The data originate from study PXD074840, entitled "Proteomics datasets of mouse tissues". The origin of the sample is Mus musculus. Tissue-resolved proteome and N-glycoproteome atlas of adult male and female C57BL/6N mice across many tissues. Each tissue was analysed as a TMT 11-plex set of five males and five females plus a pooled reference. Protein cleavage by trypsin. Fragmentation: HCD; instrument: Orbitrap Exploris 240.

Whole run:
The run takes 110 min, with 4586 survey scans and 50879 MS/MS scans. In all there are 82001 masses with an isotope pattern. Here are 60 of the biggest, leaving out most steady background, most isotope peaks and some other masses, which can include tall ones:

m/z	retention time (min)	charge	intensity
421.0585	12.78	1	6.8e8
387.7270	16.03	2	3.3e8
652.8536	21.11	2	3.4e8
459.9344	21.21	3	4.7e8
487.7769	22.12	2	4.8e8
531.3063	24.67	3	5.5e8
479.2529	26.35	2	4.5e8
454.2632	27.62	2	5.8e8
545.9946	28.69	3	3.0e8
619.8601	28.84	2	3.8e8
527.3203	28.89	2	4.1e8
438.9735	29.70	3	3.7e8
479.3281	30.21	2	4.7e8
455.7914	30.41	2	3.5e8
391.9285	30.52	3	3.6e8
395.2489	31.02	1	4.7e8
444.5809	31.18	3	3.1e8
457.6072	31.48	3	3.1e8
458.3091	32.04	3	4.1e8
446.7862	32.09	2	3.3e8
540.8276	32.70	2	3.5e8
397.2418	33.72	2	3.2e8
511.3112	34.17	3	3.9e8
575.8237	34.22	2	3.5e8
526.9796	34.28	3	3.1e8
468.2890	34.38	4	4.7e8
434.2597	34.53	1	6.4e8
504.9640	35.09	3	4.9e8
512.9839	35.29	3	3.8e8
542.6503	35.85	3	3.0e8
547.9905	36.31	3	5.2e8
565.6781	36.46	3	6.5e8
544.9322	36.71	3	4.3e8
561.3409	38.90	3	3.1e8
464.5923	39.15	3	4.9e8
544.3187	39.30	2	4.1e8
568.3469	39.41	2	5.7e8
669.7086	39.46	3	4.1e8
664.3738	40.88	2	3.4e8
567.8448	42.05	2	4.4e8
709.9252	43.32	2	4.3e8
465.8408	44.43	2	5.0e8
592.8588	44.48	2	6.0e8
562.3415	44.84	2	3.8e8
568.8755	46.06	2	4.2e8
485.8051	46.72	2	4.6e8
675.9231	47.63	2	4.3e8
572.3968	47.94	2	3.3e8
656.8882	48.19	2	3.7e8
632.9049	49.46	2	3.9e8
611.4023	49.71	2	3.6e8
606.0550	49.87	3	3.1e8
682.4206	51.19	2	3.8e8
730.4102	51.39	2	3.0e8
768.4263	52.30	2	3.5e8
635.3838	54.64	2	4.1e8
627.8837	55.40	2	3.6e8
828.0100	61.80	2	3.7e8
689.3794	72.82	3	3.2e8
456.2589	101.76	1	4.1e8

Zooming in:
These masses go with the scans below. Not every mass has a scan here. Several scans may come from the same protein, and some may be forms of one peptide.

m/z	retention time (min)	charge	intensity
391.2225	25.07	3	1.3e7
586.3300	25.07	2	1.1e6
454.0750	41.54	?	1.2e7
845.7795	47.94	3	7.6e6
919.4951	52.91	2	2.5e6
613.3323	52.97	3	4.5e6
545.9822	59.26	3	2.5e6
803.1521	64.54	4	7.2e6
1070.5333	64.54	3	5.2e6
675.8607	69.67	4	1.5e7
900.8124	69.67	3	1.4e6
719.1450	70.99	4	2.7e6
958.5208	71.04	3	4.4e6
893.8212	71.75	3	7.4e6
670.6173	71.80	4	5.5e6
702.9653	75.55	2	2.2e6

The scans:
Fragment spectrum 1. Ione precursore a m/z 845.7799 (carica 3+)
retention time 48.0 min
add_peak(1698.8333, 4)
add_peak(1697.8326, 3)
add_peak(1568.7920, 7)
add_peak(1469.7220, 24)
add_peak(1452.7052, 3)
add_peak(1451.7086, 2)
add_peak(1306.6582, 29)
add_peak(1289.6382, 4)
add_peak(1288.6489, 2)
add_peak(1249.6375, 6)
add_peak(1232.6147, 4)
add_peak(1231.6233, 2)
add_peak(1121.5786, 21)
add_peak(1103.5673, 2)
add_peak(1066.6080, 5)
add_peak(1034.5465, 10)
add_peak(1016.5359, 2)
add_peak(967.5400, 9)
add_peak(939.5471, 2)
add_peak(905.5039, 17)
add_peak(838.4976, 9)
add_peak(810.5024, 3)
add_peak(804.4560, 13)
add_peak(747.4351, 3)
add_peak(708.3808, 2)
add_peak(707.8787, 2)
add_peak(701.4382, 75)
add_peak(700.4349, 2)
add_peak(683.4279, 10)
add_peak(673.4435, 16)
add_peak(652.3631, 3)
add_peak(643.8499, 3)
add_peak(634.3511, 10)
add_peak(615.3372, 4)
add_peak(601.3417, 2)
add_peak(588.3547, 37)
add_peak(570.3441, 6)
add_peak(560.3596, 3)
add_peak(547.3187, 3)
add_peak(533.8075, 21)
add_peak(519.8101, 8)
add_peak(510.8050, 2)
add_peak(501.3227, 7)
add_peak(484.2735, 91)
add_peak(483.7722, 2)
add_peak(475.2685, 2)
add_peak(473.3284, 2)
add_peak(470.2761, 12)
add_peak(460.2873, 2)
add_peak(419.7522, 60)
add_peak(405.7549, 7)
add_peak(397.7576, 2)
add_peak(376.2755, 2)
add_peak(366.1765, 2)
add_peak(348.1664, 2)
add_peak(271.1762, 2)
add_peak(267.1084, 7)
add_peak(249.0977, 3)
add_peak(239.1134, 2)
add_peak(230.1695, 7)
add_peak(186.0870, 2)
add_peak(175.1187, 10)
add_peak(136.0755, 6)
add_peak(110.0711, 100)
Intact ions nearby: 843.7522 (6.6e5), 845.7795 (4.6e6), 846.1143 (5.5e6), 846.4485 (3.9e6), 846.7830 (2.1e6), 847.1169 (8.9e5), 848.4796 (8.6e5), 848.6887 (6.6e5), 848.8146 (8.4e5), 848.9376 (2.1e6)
Labelled peaks:
* 175.1187 = y1
* 460.2873 = y4
* 547.3187 = y5
* 634.3511 = y6
* 747.4351 = y7
* 804.4560 = y8
* 905.5039 = y9
* 1034.5465 = y10
* 1121.5786 = y11
* 1249.6375 = y12
* 1306.6582 = y13
* 1469.7220 = y14
* 1568.7920 = y15
* 1697.8326 = y16
* 501.3227 = b3
* 588.3547 = b4
* 701.4382 = b5
* 838.4976 = b6
* 419.7522 = b6++
* 967.5400 = b7
* 484.2735 = b7++
* 1066.6080 = b8
* 533.8075 = b8++
* 615.3372 = b9++
* 643.8499 = b10++
* 707.8787 = b11++
* 271.1762 = y2-NH3
* 1016.5359 = y10-H2O
* 1103.5673 = y11-H2O
* 1231.6233 = y12-H2O
* 1232.6147 = y12-NH3
* 1288.6489 = y13-H2O
* 1289.6382 = y13-NH3
* 1451.7086 = y14-H2O
* 1452.7052 = y14-NH3
* 570.3441 = b4-H2O
* 683.4279 = b5-H2O
* 475.2685 = b7-H2O++
* 473.3284 = a3
* 560.3596 = a4
* 673.4435 = a5
* 810.5024 = a6
* 939.5471 = a7
* 186.0870 = internal GQ
* 239.1134 = internal HE-CO
* 249.0977 = internal HE-H2O
* 267.1084 = internal HE
* 348.1664 = internal HEV-H2O
* 366.1765 = internal HEV
* 110.0711 = immonium H
* 136.0755 = immonium Y
* 230.1695 = tag ion
* 708.3808 = b11++ iso1
* 1698.8333 = y16 iso1
Sequences that fit:
1. [TMT6plex]-TGLSIHEVYGQSETGISSATLR (0.99)

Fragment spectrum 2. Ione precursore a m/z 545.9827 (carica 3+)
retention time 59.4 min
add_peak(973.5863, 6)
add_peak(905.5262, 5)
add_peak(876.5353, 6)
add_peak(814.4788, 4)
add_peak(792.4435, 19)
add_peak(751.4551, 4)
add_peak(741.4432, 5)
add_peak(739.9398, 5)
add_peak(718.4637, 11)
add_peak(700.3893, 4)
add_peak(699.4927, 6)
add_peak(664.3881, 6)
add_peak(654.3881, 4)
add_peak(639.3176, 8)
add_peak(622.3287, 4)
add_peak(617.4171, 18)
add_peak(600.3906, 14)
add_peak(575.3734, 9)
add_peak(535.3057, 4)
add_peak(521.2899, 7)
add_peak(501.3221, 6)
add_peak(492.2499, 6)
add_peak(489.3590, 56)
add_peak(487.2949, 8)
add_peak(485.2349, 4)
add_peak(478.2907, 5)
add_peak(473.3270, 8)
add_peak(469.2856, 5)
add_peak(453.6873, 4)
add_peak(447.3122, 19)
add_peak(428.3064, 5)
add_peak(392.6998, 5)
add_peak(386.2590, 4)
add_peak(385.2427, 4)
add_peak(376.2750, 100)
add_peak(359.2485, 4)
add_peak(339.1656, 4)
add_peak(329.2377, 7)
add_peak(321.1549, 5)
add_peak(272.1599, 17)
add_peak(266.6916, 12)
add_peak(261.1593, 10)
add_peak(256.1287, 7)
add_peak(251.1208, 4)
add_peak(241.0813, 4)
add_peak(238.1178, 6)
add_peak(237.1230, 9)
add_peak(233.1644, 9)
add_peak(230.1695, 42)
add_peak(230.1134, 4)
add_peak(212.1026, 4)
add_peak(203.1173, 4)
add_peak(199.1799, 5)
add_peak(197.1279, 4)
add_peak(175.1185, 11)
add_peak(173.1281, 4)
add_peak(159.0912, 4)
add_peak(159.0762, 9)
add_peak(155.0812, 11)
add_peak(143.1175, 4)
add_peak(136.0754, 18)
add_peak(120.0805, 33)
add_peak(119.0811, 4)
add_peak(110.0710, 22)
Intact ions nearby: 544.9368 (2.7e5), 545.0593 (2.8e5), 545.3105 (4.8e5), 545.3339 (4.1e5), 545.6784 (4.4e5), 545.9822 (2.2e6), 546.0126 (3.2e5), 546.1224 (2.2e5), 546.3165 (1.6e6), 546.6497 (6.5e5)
Labelled peaks:
* 376.2750 = y1
* 489.3590 = y2
* 617.4171 = y3
* 718.4637 = y4
* 876.5353 = y6
* 973.5863 = y7
* 487.2949 = y7++
* 159.0762 = b2
* 272.1599 = b3
* 385.2427 = b4
* 359.2485 = y1-NH3
* 600.3906 = y3-NH3
* 478.2907 = y7-H2O++
* 155.0812 = internal PG
* 212.1026 = internal TQ-H2O
* 230.1134 = internal TQ
* 233.1644 = internal IF-CO
* 238.1178 = internal PGT-H2O
* 256.1287 = internal PGT
* 261.1593 = internal IF
* 485.2349 = internal PGTTQ
* 120.0805 = immonium F
* 230.1695 = tag ion
Sequences that fit:
1. TGIIFMPGTTQLK[TMT6plex] (0.99)

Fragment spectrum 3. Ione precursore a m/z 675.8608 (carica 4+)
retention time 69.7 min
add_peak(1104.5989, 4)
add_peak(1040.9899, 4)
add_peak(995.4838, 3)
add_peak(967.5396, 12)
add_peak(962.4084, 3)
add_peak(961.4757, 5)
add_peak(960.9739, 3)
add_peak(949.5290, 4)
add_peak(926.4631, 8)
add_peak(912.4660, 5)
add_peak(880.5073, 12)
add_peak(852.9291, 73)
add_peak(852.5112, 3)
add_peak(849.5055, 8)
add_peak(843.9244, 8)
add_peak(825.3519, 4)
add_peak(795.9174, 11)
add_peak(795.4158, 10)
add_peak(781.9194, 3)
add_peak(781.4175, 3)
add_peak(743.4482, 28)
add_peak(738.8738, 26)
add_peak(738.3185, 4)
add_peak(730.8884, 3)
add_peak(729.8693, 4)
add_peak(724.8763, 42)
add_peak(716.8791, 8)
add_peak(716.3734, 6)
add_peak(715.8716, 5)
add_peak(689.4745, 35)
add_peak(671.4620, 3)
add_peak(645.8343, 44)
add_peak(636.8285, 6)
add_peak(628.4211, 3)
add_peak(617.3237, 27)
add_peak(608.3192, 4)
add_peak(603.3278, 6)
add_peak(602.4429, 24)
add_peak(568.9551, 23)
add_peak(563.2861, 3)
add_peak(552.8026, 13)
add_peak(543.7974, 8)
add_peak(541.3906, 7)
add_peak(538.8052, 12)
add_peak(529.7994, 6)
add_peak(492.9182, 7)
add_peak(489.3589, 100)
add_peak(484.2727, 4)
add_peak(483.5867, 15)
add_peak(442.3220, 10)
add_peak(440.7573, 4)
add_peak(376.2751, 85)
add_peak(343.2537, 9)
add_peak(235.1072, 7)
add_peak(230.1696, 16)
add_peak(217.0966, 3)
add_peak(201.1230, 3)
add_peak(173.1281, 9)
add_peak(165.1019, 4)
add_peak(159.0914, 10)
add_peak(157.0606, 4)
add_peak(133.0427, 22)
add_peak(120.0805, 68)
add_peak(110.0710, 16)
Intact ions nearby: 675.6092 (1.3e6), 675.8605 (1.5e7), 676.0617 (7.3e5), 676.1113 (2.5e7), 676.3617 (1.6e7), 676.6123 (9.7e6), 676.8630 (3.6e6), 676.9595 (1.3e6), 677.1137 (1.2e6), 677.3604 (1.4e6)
Labelled peaks:
* 376.2751 = y1
* 489.3589 = y2
* 602.4429 = y3
* 689.4745 = y4
* 849.5055 = y5
* 343.2537 = b1
* 442.3220 = b2
* 541.3906 = b3
* 628.4211 = b4
* 743.4482 = b5
* 880.5073 = b6
* 440.7573 = b6++
* 967.5396 = b7
* 484.2727 = b7++
* 1104.5989 = b8
* 552.8026 = b8++
* 617.3237 = b9++
* 645.8343 = b10++
* 738.8738 = b11++
* 492.9182 = b11+++
* 795.4158 = b12++
* 852.9291 = b13++
* 568.9551 = b13+++
* 926.4631 = b14++
* 671.4620 = y4-H2O
* 949.5290 = b7-H2O
* 543.7974 = b8-H2O++
* 608.3192 = b9-H2O++
* 636.8285 = b10-H2O++
* 729.8693 = b11-H2O++
* 843.9244 = b13-H2O++
* 1040.9899 = b16-H2O++
* 852.5112 = a6
* 173.1281 = internal SL-CO
* 201.1230 = internal SL
* 110.0710 = immonium H
* 120.0805 = immonium F
* 133.0427 = immonium C(cam)
* 159.0914 = immonium W
* 230.1696 = tag ion
* 795.9174 = b12++ iso1
Sequences that fit:
1. [TMT6plex]-LVVSDHSHEGWLDFC[Carbamidomethyl]SLIK[TMT6plex] (0.99)

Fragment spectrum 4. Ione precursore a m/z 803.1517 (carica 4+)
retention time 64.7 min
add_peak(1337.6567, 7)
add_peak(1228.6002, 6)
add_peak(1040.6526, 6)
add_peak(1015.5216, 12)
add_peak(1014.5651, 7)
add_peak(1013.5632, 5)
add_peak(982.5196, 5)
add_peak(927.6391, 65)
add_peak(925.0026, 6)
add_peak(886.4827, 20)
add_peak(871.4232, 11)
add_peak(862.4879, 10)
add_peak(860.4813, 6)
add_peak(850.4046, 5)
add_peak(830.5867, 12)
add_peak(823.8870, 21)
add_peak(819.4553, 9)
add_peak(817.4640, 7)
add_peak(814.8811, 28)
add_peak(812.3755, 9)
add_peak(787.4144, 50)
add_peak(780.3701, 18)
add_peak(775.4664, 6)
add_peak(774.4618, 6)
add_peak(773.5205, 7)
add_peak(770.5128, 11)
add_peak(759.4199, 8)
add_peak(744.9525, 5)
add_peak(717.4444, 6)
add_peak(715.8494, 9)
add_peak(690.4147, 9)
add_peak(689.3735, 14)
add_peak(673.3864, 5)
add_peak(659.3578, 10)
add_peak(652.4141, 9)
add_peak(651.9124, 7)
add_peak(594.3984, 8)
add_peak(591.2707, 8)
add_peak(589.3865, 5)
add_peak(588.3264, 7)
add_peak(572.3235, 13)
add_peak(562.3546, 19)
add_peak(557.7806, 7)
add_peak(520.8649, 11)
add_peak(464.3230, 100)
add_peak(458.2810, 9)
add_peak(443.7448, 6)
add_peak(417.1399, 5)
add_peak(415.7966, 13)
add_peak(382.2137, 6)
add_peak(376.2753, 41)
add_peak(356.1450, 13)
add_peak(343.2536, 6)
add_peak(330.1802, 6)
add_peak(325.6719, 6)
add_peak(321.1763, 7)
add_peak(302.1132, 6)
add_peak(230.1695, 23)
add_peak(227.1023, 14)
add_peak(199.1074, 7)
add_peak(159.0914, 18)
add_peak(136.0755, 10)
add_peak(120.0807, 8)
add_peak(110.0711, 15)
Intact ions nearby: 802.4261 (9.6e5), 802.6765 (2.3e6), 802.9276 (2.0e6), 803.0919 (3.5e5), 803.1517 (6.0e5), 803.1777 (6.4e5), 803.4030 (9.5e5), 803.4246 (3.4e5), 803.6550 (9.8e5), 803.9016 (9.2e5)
Labelled peaks:
* 376.2753 = y1
* 562.3546 = y2
* 690.4147 = y3
* 819.4553 = y4
* 982.5196 = y5
* 1337.6567 = y8
* 817.4640 = b5
* 557.7806 = b7++
* 715.8494 = b11++
* 780.3701 = b12++
* 823.8870 = b13++
* 673.3864 = y3-NH3
* 814.8811 = b13-H2O++
* 871.4232 = b14-H2O++
* 356.1450 = internal PEE
* 110.0711 = immonium H
* 120.0807 = immonium F
* 136.0755 = immonium Y
* 159.0914 = immonium W
* 230.1695 = tag ion
Sequences that fit:
1. [TMT6plex]-FPTLEHC[Carbamidomethyl]TTGGESLLPEEYEQWK[TMT6plex] (0.99)

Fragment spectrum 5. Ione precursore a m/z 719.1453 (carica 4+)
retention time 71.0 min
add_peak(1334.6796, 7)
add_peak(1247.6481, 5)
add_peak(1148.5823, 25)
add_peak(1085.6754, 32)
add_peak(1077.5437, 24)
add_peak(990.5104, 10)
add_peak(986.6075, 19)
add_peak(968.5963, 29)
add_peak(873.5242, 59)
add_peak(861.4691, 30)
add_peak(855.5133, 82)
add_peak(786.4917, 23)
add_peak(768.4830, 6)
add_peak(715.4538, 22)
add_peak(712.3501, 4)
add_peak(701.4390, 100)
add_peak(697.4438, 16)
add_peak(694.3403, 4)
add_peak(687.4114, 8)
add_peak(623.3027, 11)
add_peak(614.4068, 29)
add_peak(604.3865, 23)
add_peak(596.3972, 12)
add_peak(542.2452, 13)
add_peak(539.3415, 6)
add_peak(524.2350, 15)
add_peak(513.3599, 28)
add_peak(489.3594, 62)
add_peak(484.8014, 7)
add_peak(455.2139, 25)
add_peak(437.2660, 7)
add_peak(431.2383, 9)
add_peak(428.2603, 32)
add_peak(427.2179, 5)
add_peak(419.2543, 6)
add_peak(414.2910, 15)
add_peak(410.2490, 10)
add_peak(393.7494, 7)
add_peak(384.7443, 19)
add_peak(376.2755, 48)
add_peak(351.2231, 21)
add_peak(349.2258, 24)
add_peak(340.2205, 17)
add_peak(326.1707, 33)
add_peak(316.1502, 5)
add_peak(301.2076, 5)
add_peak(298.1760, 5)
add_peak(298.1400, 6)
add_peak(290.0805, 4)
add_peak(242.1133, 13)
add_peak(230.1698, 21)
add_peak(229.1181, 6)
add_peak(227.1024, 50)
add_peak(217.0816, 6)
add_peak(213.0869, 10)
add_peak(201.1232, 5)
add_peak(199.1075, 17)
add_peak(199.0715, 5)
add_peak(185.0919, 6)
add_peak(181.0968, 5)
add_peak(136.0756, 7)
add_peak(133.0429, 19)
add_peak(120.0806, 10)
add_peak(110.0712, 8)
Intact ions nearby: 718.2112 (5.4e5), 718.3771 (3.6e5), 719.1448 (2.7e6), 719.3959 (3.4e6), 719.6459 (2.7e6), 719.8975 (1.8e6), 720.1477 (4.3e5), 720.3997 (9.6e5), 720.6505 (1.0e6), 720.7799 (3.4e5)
Labelled peaks:
* 376.2755 = y1
* 489.3594 = y2
* 604.3865 = y3
* 701.4390 = y4
* 351.2231 = y4++
* 861.4691 = y5
* 431.2383 = y5++
* 990.5104 = y6
* 1077.5437 = y7
* 1148.5823 = y8
* 1247.6481 = y9
* 1334.6796 = y10
* 301.2076 = b1
* 414.2910 = b2
* 513.3599 = b3
* 614.4068 = b4
* 715.4538 = b5
* 786.4917 = b6
* 873.5242 = b7
* 986.6075 = b8
* 1085.6754 = b9
* 596.3972 = b4-H2O
* 697.4438 = b5-H2O
* 768.4830 = b6-H2O
* 855.5133 = b7-H2O
* 968.5963 = b8-H2O
* 185.0919 = internal PD-CO
* 199.0715 = internal ES-H2O
* 199.1075 = internal PE-CO
* 201.1232 = internal VT
* 213.0869 = internal PD
* 217.0816 = internal ES
* 227.1024 = internal PE
* 229.1181 = internal EV
* 290.0805 = internal EC[Carbamidomethyl]
* 298.1400 = internal VES-H2O
* 316.1502 = internal VES
* 326.1707 = internal VPE
* 455.2139 = internal PEVE
* 542.2452 = internal PEVES
* 133.0429 = immonium C(cam)
* 230.1698 = tag ion
Sequences that fit:
1. [TMT6plex]-AIVTTASLVPEVESVASEC[Carbamidomethyl]PDLK[TMT6plex] (0.99)

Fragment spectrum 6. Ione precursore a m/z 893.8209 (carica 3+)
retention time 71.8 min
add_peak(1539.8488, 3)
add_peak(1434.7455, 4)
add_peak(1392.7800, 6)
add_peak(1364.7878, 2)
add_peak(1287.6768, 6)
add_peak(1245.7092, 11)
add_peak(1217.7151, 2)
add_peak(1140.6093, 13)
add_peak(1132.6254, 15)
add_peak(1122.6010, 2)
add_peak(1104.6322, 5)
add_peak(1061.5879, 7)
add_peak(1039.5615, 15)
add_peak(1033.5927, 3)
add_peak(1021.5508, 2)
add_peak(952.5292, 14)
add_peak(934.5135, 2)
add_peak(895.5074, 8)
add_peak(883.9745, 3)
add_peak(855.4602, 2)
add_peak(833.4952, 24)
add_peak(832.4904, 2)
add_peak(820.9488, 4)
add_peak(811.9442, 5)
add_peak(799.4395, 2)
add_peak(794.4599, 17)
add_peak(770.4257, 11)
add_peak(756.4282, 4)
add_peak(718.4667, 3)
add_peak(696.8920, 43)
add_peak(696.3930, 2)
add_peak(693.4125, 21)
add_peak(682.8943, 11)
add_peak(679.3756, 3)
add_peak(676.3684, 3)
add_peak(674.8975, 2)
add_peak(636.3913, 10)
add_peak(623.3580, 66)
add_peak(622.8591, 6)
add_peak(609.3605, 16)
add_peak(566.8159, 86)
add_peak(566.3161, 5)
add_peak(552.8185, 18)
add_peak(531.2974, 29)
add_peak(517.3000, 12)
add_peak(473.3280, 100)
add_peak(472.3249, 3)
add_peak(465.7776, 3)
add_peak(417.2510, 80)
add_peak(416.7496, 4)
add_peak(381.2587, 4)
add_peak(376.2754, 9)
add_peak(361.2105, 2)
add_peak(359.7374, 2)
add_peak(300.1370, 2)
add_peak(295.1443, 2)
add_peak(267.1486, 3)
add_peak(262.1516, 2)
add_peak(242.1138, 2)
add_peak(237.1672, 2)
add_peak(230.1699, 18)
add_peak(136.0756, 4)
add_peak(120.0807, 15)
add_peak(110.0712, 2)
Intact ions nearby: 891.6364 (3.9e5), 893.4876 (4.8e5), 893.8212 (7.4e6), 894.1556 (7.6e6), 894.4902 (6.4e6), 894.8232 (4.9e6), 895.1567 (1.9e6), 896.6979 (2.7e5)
Labelled peaks:
* 376.2754 = y1
* 473.3280 = y2
* 237.1672 = y2++
* 636.3913 = y3
* 693.4125 = y4
* 794.4599 = y5
* 895.5074 = y6
* 952.5292 = y7
* 1039.5615 = y8
* 1140.6093 = y9
* 1287.6768 = y10
* 1434.7455 = y11
* 361.2105 = b1
* 718.4667 = b2
* 359.7374 = b2++
* 833.4952 = b3
* 417.2510 = b3++
* 465.7776 = b4++
* 1061.5879 = b5
* 531.2974 = b5++
* 1132.6254 = b6
* 566.8159 = b6++
* 1245.7092 = b7
* 623.3580 = b7++
* 1392.7800 = b8
* 696.8920 = b8++
* 1539.8488 = b9
* 770.4257 = b9++
* 820.9488 = b10++
* 934.5135 = y7-H2O
* 1021.5508 = y8-H2O
* 1122.6010 = y9-H2O
* 811.9442 = b10-H2O++
* 855.4602 = b11-H2O++
* 883.9745 = b12-H2O++
* 1033.5927 = a5
* 1104.6322 = a6
* 1217.7151 = a7
* 1364.7878 = a8
* 267.1486 = internal FF-CO
* 295.1443 = internal FF
* 300.1370 = internal PMA
* 120.0807 = immonium F
* 136.0756 = immonium Y
* 230.1699 = tag ion
Sequences that fit:
1. [TMT6plex]-MK[TMT6plex]DPMAIFFTSGTTGYPK[TMT6plex] (0.99)

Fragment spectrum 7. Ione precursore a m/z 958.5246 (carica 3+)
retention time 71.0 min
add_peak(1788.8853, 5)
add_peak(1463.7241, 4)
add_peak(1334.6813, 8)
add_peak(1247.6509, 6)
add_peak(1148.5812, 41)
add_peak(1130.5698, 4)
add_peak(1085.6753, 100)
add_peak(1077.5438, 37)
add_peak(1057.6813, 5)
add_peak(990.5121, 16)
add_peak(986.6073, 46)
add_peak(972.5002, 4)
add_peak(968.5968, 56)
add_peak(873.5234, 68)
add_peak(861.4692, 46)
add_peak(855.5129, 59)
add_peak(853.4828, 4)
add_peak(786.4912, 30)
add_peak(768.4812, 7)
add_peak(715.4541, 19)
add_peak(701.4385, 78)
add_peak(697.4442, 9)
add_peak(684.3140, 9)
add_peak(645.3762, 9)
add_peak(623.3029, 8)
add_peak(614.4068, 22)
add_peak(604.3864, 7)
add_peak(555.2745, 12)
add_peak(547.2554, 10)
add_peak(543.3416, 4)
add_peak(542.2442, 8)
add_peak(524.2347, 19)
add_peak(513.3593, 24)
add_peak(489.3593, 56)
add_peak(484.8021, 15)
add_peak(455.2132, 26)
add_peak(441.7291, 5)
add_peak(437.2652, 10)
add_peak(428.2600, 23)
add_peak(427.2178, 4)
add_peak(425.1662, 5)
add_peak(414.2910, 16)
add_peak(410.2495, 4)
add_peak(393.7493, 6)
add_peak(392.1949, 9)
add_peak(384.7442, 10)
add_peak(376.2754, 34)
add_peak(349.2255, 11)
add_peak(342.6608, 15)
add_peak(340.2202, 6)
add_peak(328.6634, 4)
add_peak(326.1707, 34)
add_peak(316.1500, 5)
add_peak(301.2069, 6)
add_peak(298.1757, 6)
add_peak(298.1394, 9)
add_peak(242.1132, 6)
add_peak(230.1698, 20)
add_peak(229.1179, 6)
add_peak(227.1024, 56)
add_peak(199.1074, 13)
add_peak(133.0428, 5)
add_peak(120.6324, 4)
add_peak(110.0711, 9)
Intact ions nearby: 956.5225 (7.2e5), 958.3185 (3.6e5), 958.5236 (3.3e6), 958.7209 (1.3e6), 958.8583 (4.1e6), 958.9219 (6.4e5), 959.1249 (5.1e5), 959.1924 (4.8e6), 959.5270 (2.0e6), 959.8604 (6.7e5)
The same neutral mass as scan 5, at another charge and at about the same time. The peaks in common include that scan's y3, y4, y5, y6, y7, y8, y9 and y10.
Labelled peaks:
* 376.2754 = y1
* 489.3593 = y2
* 604.3864 = y3
* 701.4385 = y4
* 861.4692 = y5
* 990.5121 = y6
* 1077.5438 = y7
* 1148.5812 = y8
* 1247.6509 = y9
* 1334.6813 = y10
* 1463.7241 = y11
* 1788.8853 = y14
* 301.2069 = b1
* 414.2910 = b2
* 513.3593 = b3
* 614.4068 = b4
* 715.4541 = b5
* 786.4912 = b6
* 873.5234 = b7
* 986.6073 = b8
* 1085.6753 = b9
* 972.5002 = y6-H2O
* 697.4442 = b5-H2O
* 768.4812 = b6-H2O
* 855.5129 = b7-H2O
* 968.5968 = b8-H2O
* 1057.6813 = a9
* 199.1074 = internal PE-CO
* 227.1024 = internal PE
* 229.1179 = internal EV
* 298.1394 = internal VES-H2O
* 316.1500 = internal VES
* 326.1707 = internal VPE
* 455.2132 = internal PEVE
* 542.2442 = internal PEVES
* 133.0428 = immonium C(cam)
* 230.1698 = tag ion
Sequences that fit:
1. [TMT6plex]-AIVTTASLVPEVESVASEC[Carbamidomethyl]PDLK[TMT6plex] (0.99)

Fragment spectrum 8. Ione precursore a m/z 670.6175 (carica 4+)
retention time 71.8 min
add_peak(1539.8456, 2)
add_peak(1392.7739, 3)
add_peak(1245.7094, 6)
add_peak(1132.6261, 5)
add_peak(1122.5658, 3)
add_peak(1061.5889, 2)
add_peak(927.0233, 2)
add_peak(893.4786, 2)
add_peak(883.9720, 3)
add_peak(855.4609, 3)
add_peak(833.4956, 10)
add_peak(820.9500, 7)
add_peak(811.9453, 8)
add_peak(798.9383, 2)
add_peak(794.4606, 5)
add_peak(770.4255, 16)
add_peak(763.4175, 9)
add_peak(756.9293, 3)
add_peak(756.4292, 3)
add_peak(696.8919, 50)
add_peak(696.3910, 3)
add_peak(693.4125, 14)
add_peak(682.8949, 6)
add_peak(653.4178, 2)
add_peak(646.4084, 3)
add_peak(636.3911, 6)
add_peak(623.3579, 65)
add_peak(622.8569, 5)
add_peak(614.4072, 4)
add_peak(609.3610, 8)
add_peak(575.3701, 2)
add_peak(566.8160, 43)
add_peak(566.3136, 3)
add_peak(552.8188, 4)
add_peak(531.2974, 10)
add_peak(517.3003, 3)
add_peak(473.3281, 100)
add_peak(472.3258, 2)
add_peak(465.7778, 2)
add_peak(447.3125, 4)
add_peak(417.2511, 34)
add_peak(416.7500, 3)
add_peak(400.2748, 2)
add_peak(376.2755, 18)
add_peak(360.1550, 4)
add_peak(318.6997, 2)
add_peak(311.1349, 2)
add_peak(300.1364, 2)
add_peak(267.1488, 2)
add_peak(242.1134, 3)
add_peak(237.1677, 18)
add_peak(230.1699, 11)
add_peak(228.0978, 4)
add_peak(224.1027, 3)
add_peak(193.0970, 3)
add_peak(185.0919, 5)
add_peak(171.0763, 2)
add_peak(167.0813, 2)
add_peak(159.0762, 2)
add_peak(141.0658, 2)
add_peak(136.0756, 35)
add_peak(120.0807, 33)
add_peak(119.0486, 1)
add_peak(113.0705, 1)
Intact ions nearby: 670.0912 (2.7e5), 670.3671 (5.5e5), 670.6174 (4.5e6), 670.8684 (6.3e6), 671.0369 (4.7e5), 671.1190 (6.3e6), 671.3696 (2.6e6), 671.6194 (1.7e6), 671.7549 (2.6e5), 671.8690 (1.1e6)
Same neutral mass as scan 6, at another charge and at about the same time. Shared peaks include scan 6's b9++, b10++, y1, y2, y2++, y3, y4 and y5.
Labelled peaks:
* 376.2755 = y1
* 473.3281 = y2
* 237.1677 = y2++
* 636.3911 = y3
* 318.6997 = y3++
* 693.4125 = y4
* 794.4606 = y5
* 833.4956 = b3
* 417.2511 = b3++
* 465.7778 = b4++
* 1061.5889 = b5
* 531.2974 = b5++
* 1132.6261 = b6
* 566.8160 = b6++
* 1245.7094 = b7
* 623.3579 = b7++
* 1392.7739 = b8
* 696.8919 = b8++
* 1539.8456 = b9
* 770.4255 = b9++
* 820.9500 = b10++
* 811.9453 = b10-H2O++
* 855.4609 = b11-H2O++
* 883.9720 = b12-H2O++
* 141.0658 = internal GT-H2O
* 159.0762 = internal GT
* 300.1364 = internal PMA
* 120.0807 = immonium F
* 136.0756 = immonium Y
* 230.1699 = tag ion
Sequences that fit:
1. [TMT6plex]-MK[TMT6plex]DPMAIFFTSGTTGYPK[TMT6plex] (0.99)

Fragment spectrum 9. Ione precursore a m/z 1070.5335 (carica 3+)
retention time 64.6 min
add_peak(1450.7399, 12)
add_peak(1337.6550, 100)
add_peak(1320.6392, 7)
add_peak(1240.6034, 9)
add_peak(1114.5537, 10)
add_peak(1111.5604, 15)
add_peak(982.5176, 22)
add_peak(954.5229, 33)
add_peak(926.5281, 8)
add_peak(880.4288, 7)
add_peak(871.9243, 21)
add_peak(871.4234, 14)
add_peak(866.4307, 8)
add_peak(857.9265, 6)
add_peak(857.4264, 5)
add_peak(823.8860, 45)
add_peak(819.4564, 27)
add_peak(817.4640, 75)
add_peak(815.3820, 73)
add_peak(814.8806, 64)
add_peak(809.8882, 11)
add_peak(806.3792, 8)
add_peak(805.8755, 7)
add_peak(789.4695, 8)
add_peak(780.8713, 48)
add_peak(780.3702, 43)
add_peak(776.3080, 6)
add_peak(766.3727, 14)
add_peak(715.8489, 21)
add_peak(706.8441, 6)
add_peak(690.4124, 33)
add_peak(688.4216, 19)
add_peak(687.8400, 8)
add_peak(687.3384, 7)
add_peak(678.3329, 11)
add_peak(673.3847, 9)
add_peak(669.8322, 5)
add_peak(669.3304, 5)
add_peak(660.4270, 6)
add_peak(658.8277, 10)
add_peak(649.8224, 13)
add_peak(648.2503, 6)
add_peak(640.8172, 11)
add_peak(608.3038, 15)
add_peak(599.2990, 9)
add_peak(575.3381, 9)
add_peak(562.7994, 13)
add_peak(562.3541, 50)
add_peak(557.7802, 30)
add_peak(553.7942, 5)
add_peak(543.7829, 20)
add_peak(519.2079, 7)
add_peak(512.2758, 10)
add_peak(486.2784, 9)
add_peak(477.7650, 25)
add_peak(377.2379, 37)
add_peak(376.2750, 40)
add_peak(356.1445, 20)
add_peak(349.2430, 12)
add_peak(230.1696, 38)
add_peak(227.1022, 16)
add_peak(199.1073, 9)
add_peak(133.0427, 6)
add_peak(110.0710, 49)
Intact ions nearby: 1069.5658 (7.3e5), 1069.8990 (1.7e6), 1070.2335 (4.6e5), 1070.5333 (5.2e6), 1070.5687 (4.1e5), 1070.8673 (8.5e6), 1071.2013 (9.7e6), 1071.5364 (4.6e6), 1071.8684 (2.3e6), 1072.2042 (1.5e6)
The same neutral mass as scan 4, at another charge and at about the same time. Shared peaks include scan 4's b12++, b13++, y1, y2, y3, y4, y5 and y8.
Labelled peaks:
* 376.2750 = y1
* 562.3541 = y2
* 690.4124 = y3
* 819.4564 = y4
* 982.5176 = y5
* 1111.5604 = y6
* 1240.6034 = y7
* 1337.6550 = y8
* 669.3304 = y8++
* 1450.7399 = y9
* 377.2379 = b1
* 575.3381 = b3
* 688.4216 = b4
* 817.4640 = b5
* 954.5229 = b6
* 477.7650 = b6++
* 1114.5537 = b7
* 557.7802 = b7++
* 608.3038 = b8++
* 658.8277 = b9++
* 687.3384 = b10++
* 715.8489 = b11++
* 780.3702 = b12++
* 823.8860 = b13++
* 880.4288 = b14++
* 673.3847 = y3-NH3
* 1320.6392 = y8-NH3
* 599.2990 = b8-H2O++
* 649.8224 = b9-H2O++
* 678.3329 = b10-H2O++
* 706.8441 = b11-H2O++
* 814.8806 = b13-H2O++
* 871.4234 = b14-H2O++
* 349.2430 = a1
* 660.4270 = a4
* 789.4695 = a5
* 926.5281 = a6
* 199.1073 = internal PT
* 227.1022 = internal PE
* 356.1445 = internal PEE
* 519.2079 = internal PEEY
* 648.2503 = internal PEEYE
* 776.3080 = internal PEEYEQ
* 110.0710 = immonium H
* 133.0427 = immonium C(cam)
* 230.1696 = tag ion
* 669.8322 = y8++ iso1
* 687.8400 = b10++ iso1
* 780.8713 = b12++ iso1
* 815.3820 = b13-H2O++ iso1
* 871.9243 = b14-H2O++ iso1
Sequences that fit:
1. [TMT6plex]-FPTLEHC[Carbamidomethyl]TTGGESLLPEEYEQWK[TMT6plex] (0.99)

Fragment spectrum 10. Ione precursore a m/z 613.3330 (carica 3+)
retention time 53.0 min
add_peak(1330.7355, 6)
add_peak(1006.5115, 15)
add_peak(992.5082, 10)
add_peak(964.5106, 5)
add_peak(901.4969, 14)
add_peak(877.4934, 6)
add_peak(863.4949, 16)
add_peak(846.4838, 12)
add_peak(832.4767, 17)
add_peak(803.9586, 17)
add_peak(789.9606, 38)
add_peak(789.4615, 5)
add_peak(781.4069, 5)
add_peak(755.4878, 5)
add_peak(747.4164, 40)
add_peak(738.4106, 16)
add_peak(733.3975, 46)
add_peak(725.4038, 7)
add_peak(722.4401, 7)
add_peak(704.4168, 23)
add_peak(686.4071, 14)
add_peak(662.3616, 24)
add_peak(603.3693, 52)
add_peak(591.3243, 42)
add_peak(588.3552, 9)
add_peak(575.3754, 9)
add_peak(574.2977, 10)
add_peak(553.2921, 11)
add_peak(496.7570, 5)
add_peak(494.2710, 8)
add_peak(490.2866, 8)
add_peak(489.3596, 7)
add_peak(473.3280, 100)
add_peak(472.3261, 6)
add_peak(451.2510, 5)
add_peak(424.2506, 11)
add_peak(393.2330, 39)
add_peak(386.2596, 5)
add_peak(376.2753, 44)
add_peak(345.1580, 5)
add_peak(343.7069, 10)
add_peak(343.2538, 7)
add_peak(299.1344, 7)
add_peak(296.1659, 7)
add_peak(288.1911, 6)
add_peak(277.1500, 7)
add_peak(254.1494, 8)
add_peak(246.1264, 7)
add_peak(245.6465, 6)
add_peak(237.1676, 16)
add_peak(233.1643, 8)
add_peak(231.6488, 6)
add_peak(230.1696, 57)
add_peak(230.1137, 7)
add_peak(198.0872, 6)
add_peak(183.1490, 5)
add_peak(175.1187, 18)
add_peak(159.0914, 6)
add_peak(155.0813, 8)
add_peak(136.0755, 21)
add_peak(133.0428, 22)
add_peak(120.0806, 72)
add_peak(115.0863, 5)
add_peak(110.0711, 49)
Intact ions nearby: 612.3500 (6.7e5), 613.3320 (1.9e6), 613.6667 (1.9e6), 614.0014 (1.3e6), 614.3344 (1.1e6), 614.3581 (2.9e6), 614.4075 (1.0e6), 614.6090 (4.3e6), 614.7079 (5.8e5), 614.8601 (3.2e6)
Labelled peaks:
* 175.1187 = y1
* 494.2710 = y4
* 591.3243 = y5
* 296.1659 = y5++
* 662.3616 = y6
* 733.3975 = y7
* 846.4838 = y8
* 1006.5115 = y9
* 393.2330 = b1
* 490.2866 = b2
* 603.3693 = b3
* 704.4168 = b4
* 832.4767 = b5
* 992.5082 = b6
* 574.2977 = y5-NH3
* 686.4071 = b4-H2O
* 575.3754 = a3
* 964.5106 = a6
* 254.1494 = internal PGV
* 345.1580 = internal C[Carbamidomethyl]LA
* 133.0428 = immonium C(cam)
* 136.0755 = immonium Y
* 230.1696 = tag ion
Sequences that fit:
1. [TMT6plex]-YPITQC[Carbamidomethyl]LAAPGVYR (0.99)

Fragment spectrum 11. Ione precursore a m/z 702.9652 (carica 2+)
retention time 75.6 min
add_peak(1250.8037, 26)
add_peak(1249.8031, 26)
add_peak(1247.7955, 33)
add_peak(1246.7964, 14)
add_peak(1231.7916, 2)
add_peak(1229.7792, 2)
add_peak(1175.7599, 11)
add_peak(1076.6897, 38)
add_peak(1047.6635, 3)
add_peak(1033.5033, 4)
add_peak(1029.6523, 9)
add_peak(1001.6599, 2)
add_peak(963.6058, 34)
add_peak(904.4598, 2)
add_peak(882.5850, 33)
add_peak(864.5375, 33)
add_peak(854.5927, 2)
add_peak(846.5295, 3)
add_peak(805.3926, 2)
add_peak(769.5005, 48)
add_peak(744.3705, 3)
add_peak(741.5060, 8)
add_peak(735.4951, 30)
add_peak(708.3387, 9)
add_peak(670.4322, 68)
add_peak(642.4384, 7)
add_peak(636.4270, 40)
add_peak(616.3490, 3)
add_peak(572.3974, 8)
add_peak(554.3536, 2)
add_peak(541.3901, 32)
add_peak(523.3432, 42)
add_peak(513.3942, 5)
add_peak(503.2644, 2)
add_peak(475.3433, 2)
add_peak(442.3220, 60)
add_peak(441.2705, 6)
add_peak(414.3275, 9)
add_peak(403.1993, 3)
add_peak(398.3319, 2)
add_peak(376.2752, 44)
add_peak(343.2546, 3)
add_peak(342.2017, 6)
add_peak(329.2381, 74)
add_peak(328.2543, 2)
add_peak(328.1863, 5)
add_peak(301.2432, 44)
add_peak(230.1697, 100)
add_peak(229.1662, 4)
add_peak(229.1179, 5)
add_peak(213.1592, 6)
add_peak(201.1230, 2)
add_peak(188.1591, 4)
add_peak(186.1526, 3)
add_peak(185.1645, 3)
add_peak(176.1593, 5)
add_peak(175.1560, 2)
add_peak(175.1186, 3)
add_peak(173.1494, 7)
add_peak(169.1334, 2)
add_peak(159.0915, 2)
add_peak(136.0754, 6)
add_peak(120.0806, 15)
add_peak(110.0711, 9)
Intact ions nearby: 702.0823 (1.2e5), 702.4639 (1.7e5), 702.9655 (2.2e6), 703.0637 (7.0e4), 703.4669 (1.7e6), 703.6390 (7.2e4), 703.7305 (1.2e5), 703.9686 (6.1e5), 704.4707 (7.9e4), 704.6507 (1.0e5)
Labelled peaks:
* 376.2752 = y1
* 523.3432 = y2
* 636.4270 = y3
* 735.4951 = y4
* 864.5375 = y5
* 963.6058 = y6
* 1076.6897 = y7
* 329.2381 = b1
* 442.3220 = b2
* 541.3901 = b3
* 670.4322 = b4
* 769.5005 = b5
* 882.5850 = b6
* 1029.6523 = b7
* 846.5295 = y5-H2O
* 301.2432 = a1
* 414.3275 = a2
* 513.3942 = a3
* 642.4384 = a4
* 741.5060 = a5
* 854.5927 = a6
* 1001.6599 = a7
* 185.1645 = internal IV-CO
* 201.1230 = internal VE-CO
* 213.1592 = internal IV
* 229.1179 = internal VE
* 328.1863 = internal VEV
* 342.2017 = internal IVE
* 441.2705 = internal IVEV
* 120.0806 = immonium F
* 230.1697 = tag ion
Sequences that fit:
1. [TMT6plex]-VIVEVLFK[TMT6plex] (0.99)

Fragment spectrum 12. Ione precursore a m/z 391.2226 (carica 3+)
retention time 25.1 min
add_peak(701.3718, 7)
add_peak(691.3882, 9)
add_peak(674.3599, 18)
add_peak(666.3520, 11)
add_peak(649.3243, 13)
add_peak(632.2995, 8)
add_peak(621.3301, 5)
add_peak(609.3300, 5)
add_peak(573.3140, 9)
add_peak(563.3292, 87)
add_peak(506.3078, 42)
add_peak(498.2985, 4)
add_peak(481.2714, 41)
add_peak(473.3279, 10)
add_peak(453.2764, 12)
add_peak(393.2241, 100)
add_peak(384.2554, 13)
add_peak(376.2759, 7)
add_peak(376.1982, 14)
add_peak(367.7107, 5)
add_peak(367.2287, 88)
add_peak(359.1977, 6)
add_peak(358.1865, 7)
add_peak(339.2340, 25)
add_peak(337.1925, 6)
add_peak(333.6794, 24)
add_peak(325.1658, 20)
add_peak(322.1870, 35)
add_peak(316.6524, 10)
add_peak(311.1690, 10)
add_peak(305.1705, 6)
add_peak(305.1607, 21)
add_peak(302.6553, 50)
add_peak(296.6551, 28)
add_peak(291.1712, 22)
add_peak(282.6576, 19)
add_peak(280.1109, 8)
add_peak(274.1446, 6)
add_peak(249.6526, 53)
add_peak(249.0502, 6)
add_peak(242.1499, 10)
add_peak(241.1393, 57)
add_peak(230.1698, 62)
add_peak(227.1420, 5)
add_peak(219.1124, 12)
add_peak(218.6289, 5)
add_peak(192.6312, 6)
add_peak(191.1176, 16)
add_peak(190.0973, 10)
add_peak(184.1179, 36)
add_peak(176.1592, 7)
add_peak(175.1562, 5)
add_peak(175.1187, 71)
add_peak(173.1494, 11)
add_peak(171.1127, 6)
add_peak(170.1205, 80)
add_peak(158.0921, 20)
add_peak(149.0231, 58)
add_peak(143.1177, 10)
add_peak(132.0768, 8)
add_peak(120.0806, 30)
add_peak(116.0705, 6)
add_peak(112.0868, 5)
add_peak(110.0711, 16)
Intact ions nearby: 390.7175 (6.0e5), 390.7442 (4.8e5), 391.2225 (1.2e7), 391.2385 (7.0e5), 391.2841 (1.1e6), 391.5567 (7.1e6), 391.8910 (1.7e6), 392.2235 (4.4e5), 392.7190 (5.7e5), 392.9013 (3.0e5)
Labelled peaks:
* 175.1187 = y1
* 322.1870 = y2
* 393.2241 = y3
* 506.3078 = y4
* 563.3292 = y5
* 691.3882 = y6
* 367.2287 = b1
* 184.1179 = b1++
* 481.2714 = b2
* 241.1393 = b2++
* 609.3300 = b3
* 305.1705 = b3++
* 666.3520 = b4
* 333.6794 = b4++
* 158.0921 = y1-NH3
* 305.1607 = y2-NH3
* 376.1982 = y3-NH3
* 674.3599 = y6-NH3
* 296.6551 = b3-NH3++
* 649.3243 = b4-NH3
* 325.1658 = b4-NH3++
* 339.2340 = a1
* 453.2764 = a2
* 143.1177 = internal GL-CO
* 171.1127 = internal GL
* 191.1176 = internal AF-CO
* 219.1124 = internal AF
* 242.1499 = internal GLA
* 110.0711 = immonium H
* 112.0868 = immonium R-NH3
* 120.0806 = immonium F
* 230.1698 = tag ion
Sequences that fit:
1. [TMT6plex]-HNQGLAFR (0.99)

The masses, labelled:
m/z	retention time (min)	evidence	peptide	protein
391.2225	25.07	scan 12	[TMT6plex]-HNQGLAFR	Acsm1
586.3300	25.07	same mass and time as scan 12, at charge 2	[TMT6plex]-HNQGLAFR	Acsm1
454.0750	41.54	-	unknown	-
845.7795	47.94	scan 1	[TMT6plex]-TGLSIHEVYGQSETGISSATLR	Acsm1
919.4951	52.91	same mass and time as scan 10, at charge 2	[TMT6plex]-YPITQC[Carbamidomethyl]LAAPGVYR	Acsm1
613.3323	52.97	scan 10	[TMT6plex]-YPITQC[Carbamidomethyl]LAAPGVYR	Acsm1
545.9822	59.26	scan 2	TGIIFMPGTTQLK[TMT6plex]	Acsm1
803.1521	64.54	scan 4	[TMT6plex]-FPTLEHC[Carbamidomethyl]TTGGESLLPEEYEQWK[TMT6plex]	Acsm1
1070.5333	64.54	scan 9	[TMT6plex]-FPTLEHC[Carbamidomethyl]TTGGESLLPEEYEQWK[TMT6plex]	Acsm1
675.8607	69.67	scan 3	[TMT6plex]-LVVSDHSHEGWLDFC[Carbamidomethyl]SLIK[TMT6plex]	Acsm1
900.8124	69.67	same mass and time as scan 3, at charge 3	[TMT6plex]-LVVSDHSHEGWLDFC[Carbamidomethyl]SLIK[TMT6plex]	Acsm1
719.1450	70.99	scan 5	[TMT6plex]-AIVTTASLVPEVESVASEC[Carbamidomethyl]PDLK[TMT6plex]	Acsm1
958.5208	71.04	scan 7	[TMT6plex]-AIVTTASLVPEVESVASEC[Carbamidomethyl]PDLK[TMT6plex]	Acsm1
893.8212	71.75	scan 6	[TMT6plex]-MK[TMT6plex]DPMAIFFTSGTTGYPK[TMT6plex]	Acsm1
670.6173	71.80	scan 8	[TMT6plex]-MK[TMT6plex]DPMAIFFTSGTTGYPK[TMT6plex]	Acsm1
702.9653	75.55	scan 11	[TMT6plex]-VIVEVLFK[TMT6plex]	Acsm1

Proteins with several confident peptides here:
- Scans 1, 2, 3, 4, 5, 6, 7, 8, 9, 10, 11 and 12: 9 peptides of Acyl-coenzyme A synthetase ACSM1, mitochondrial (Acsm1, Q91VA0). These scans cover residues 130-142, 157-179, 182-200, 213-230, 234-241, 297-318, 330-352 and 355-376 of its 573 residues.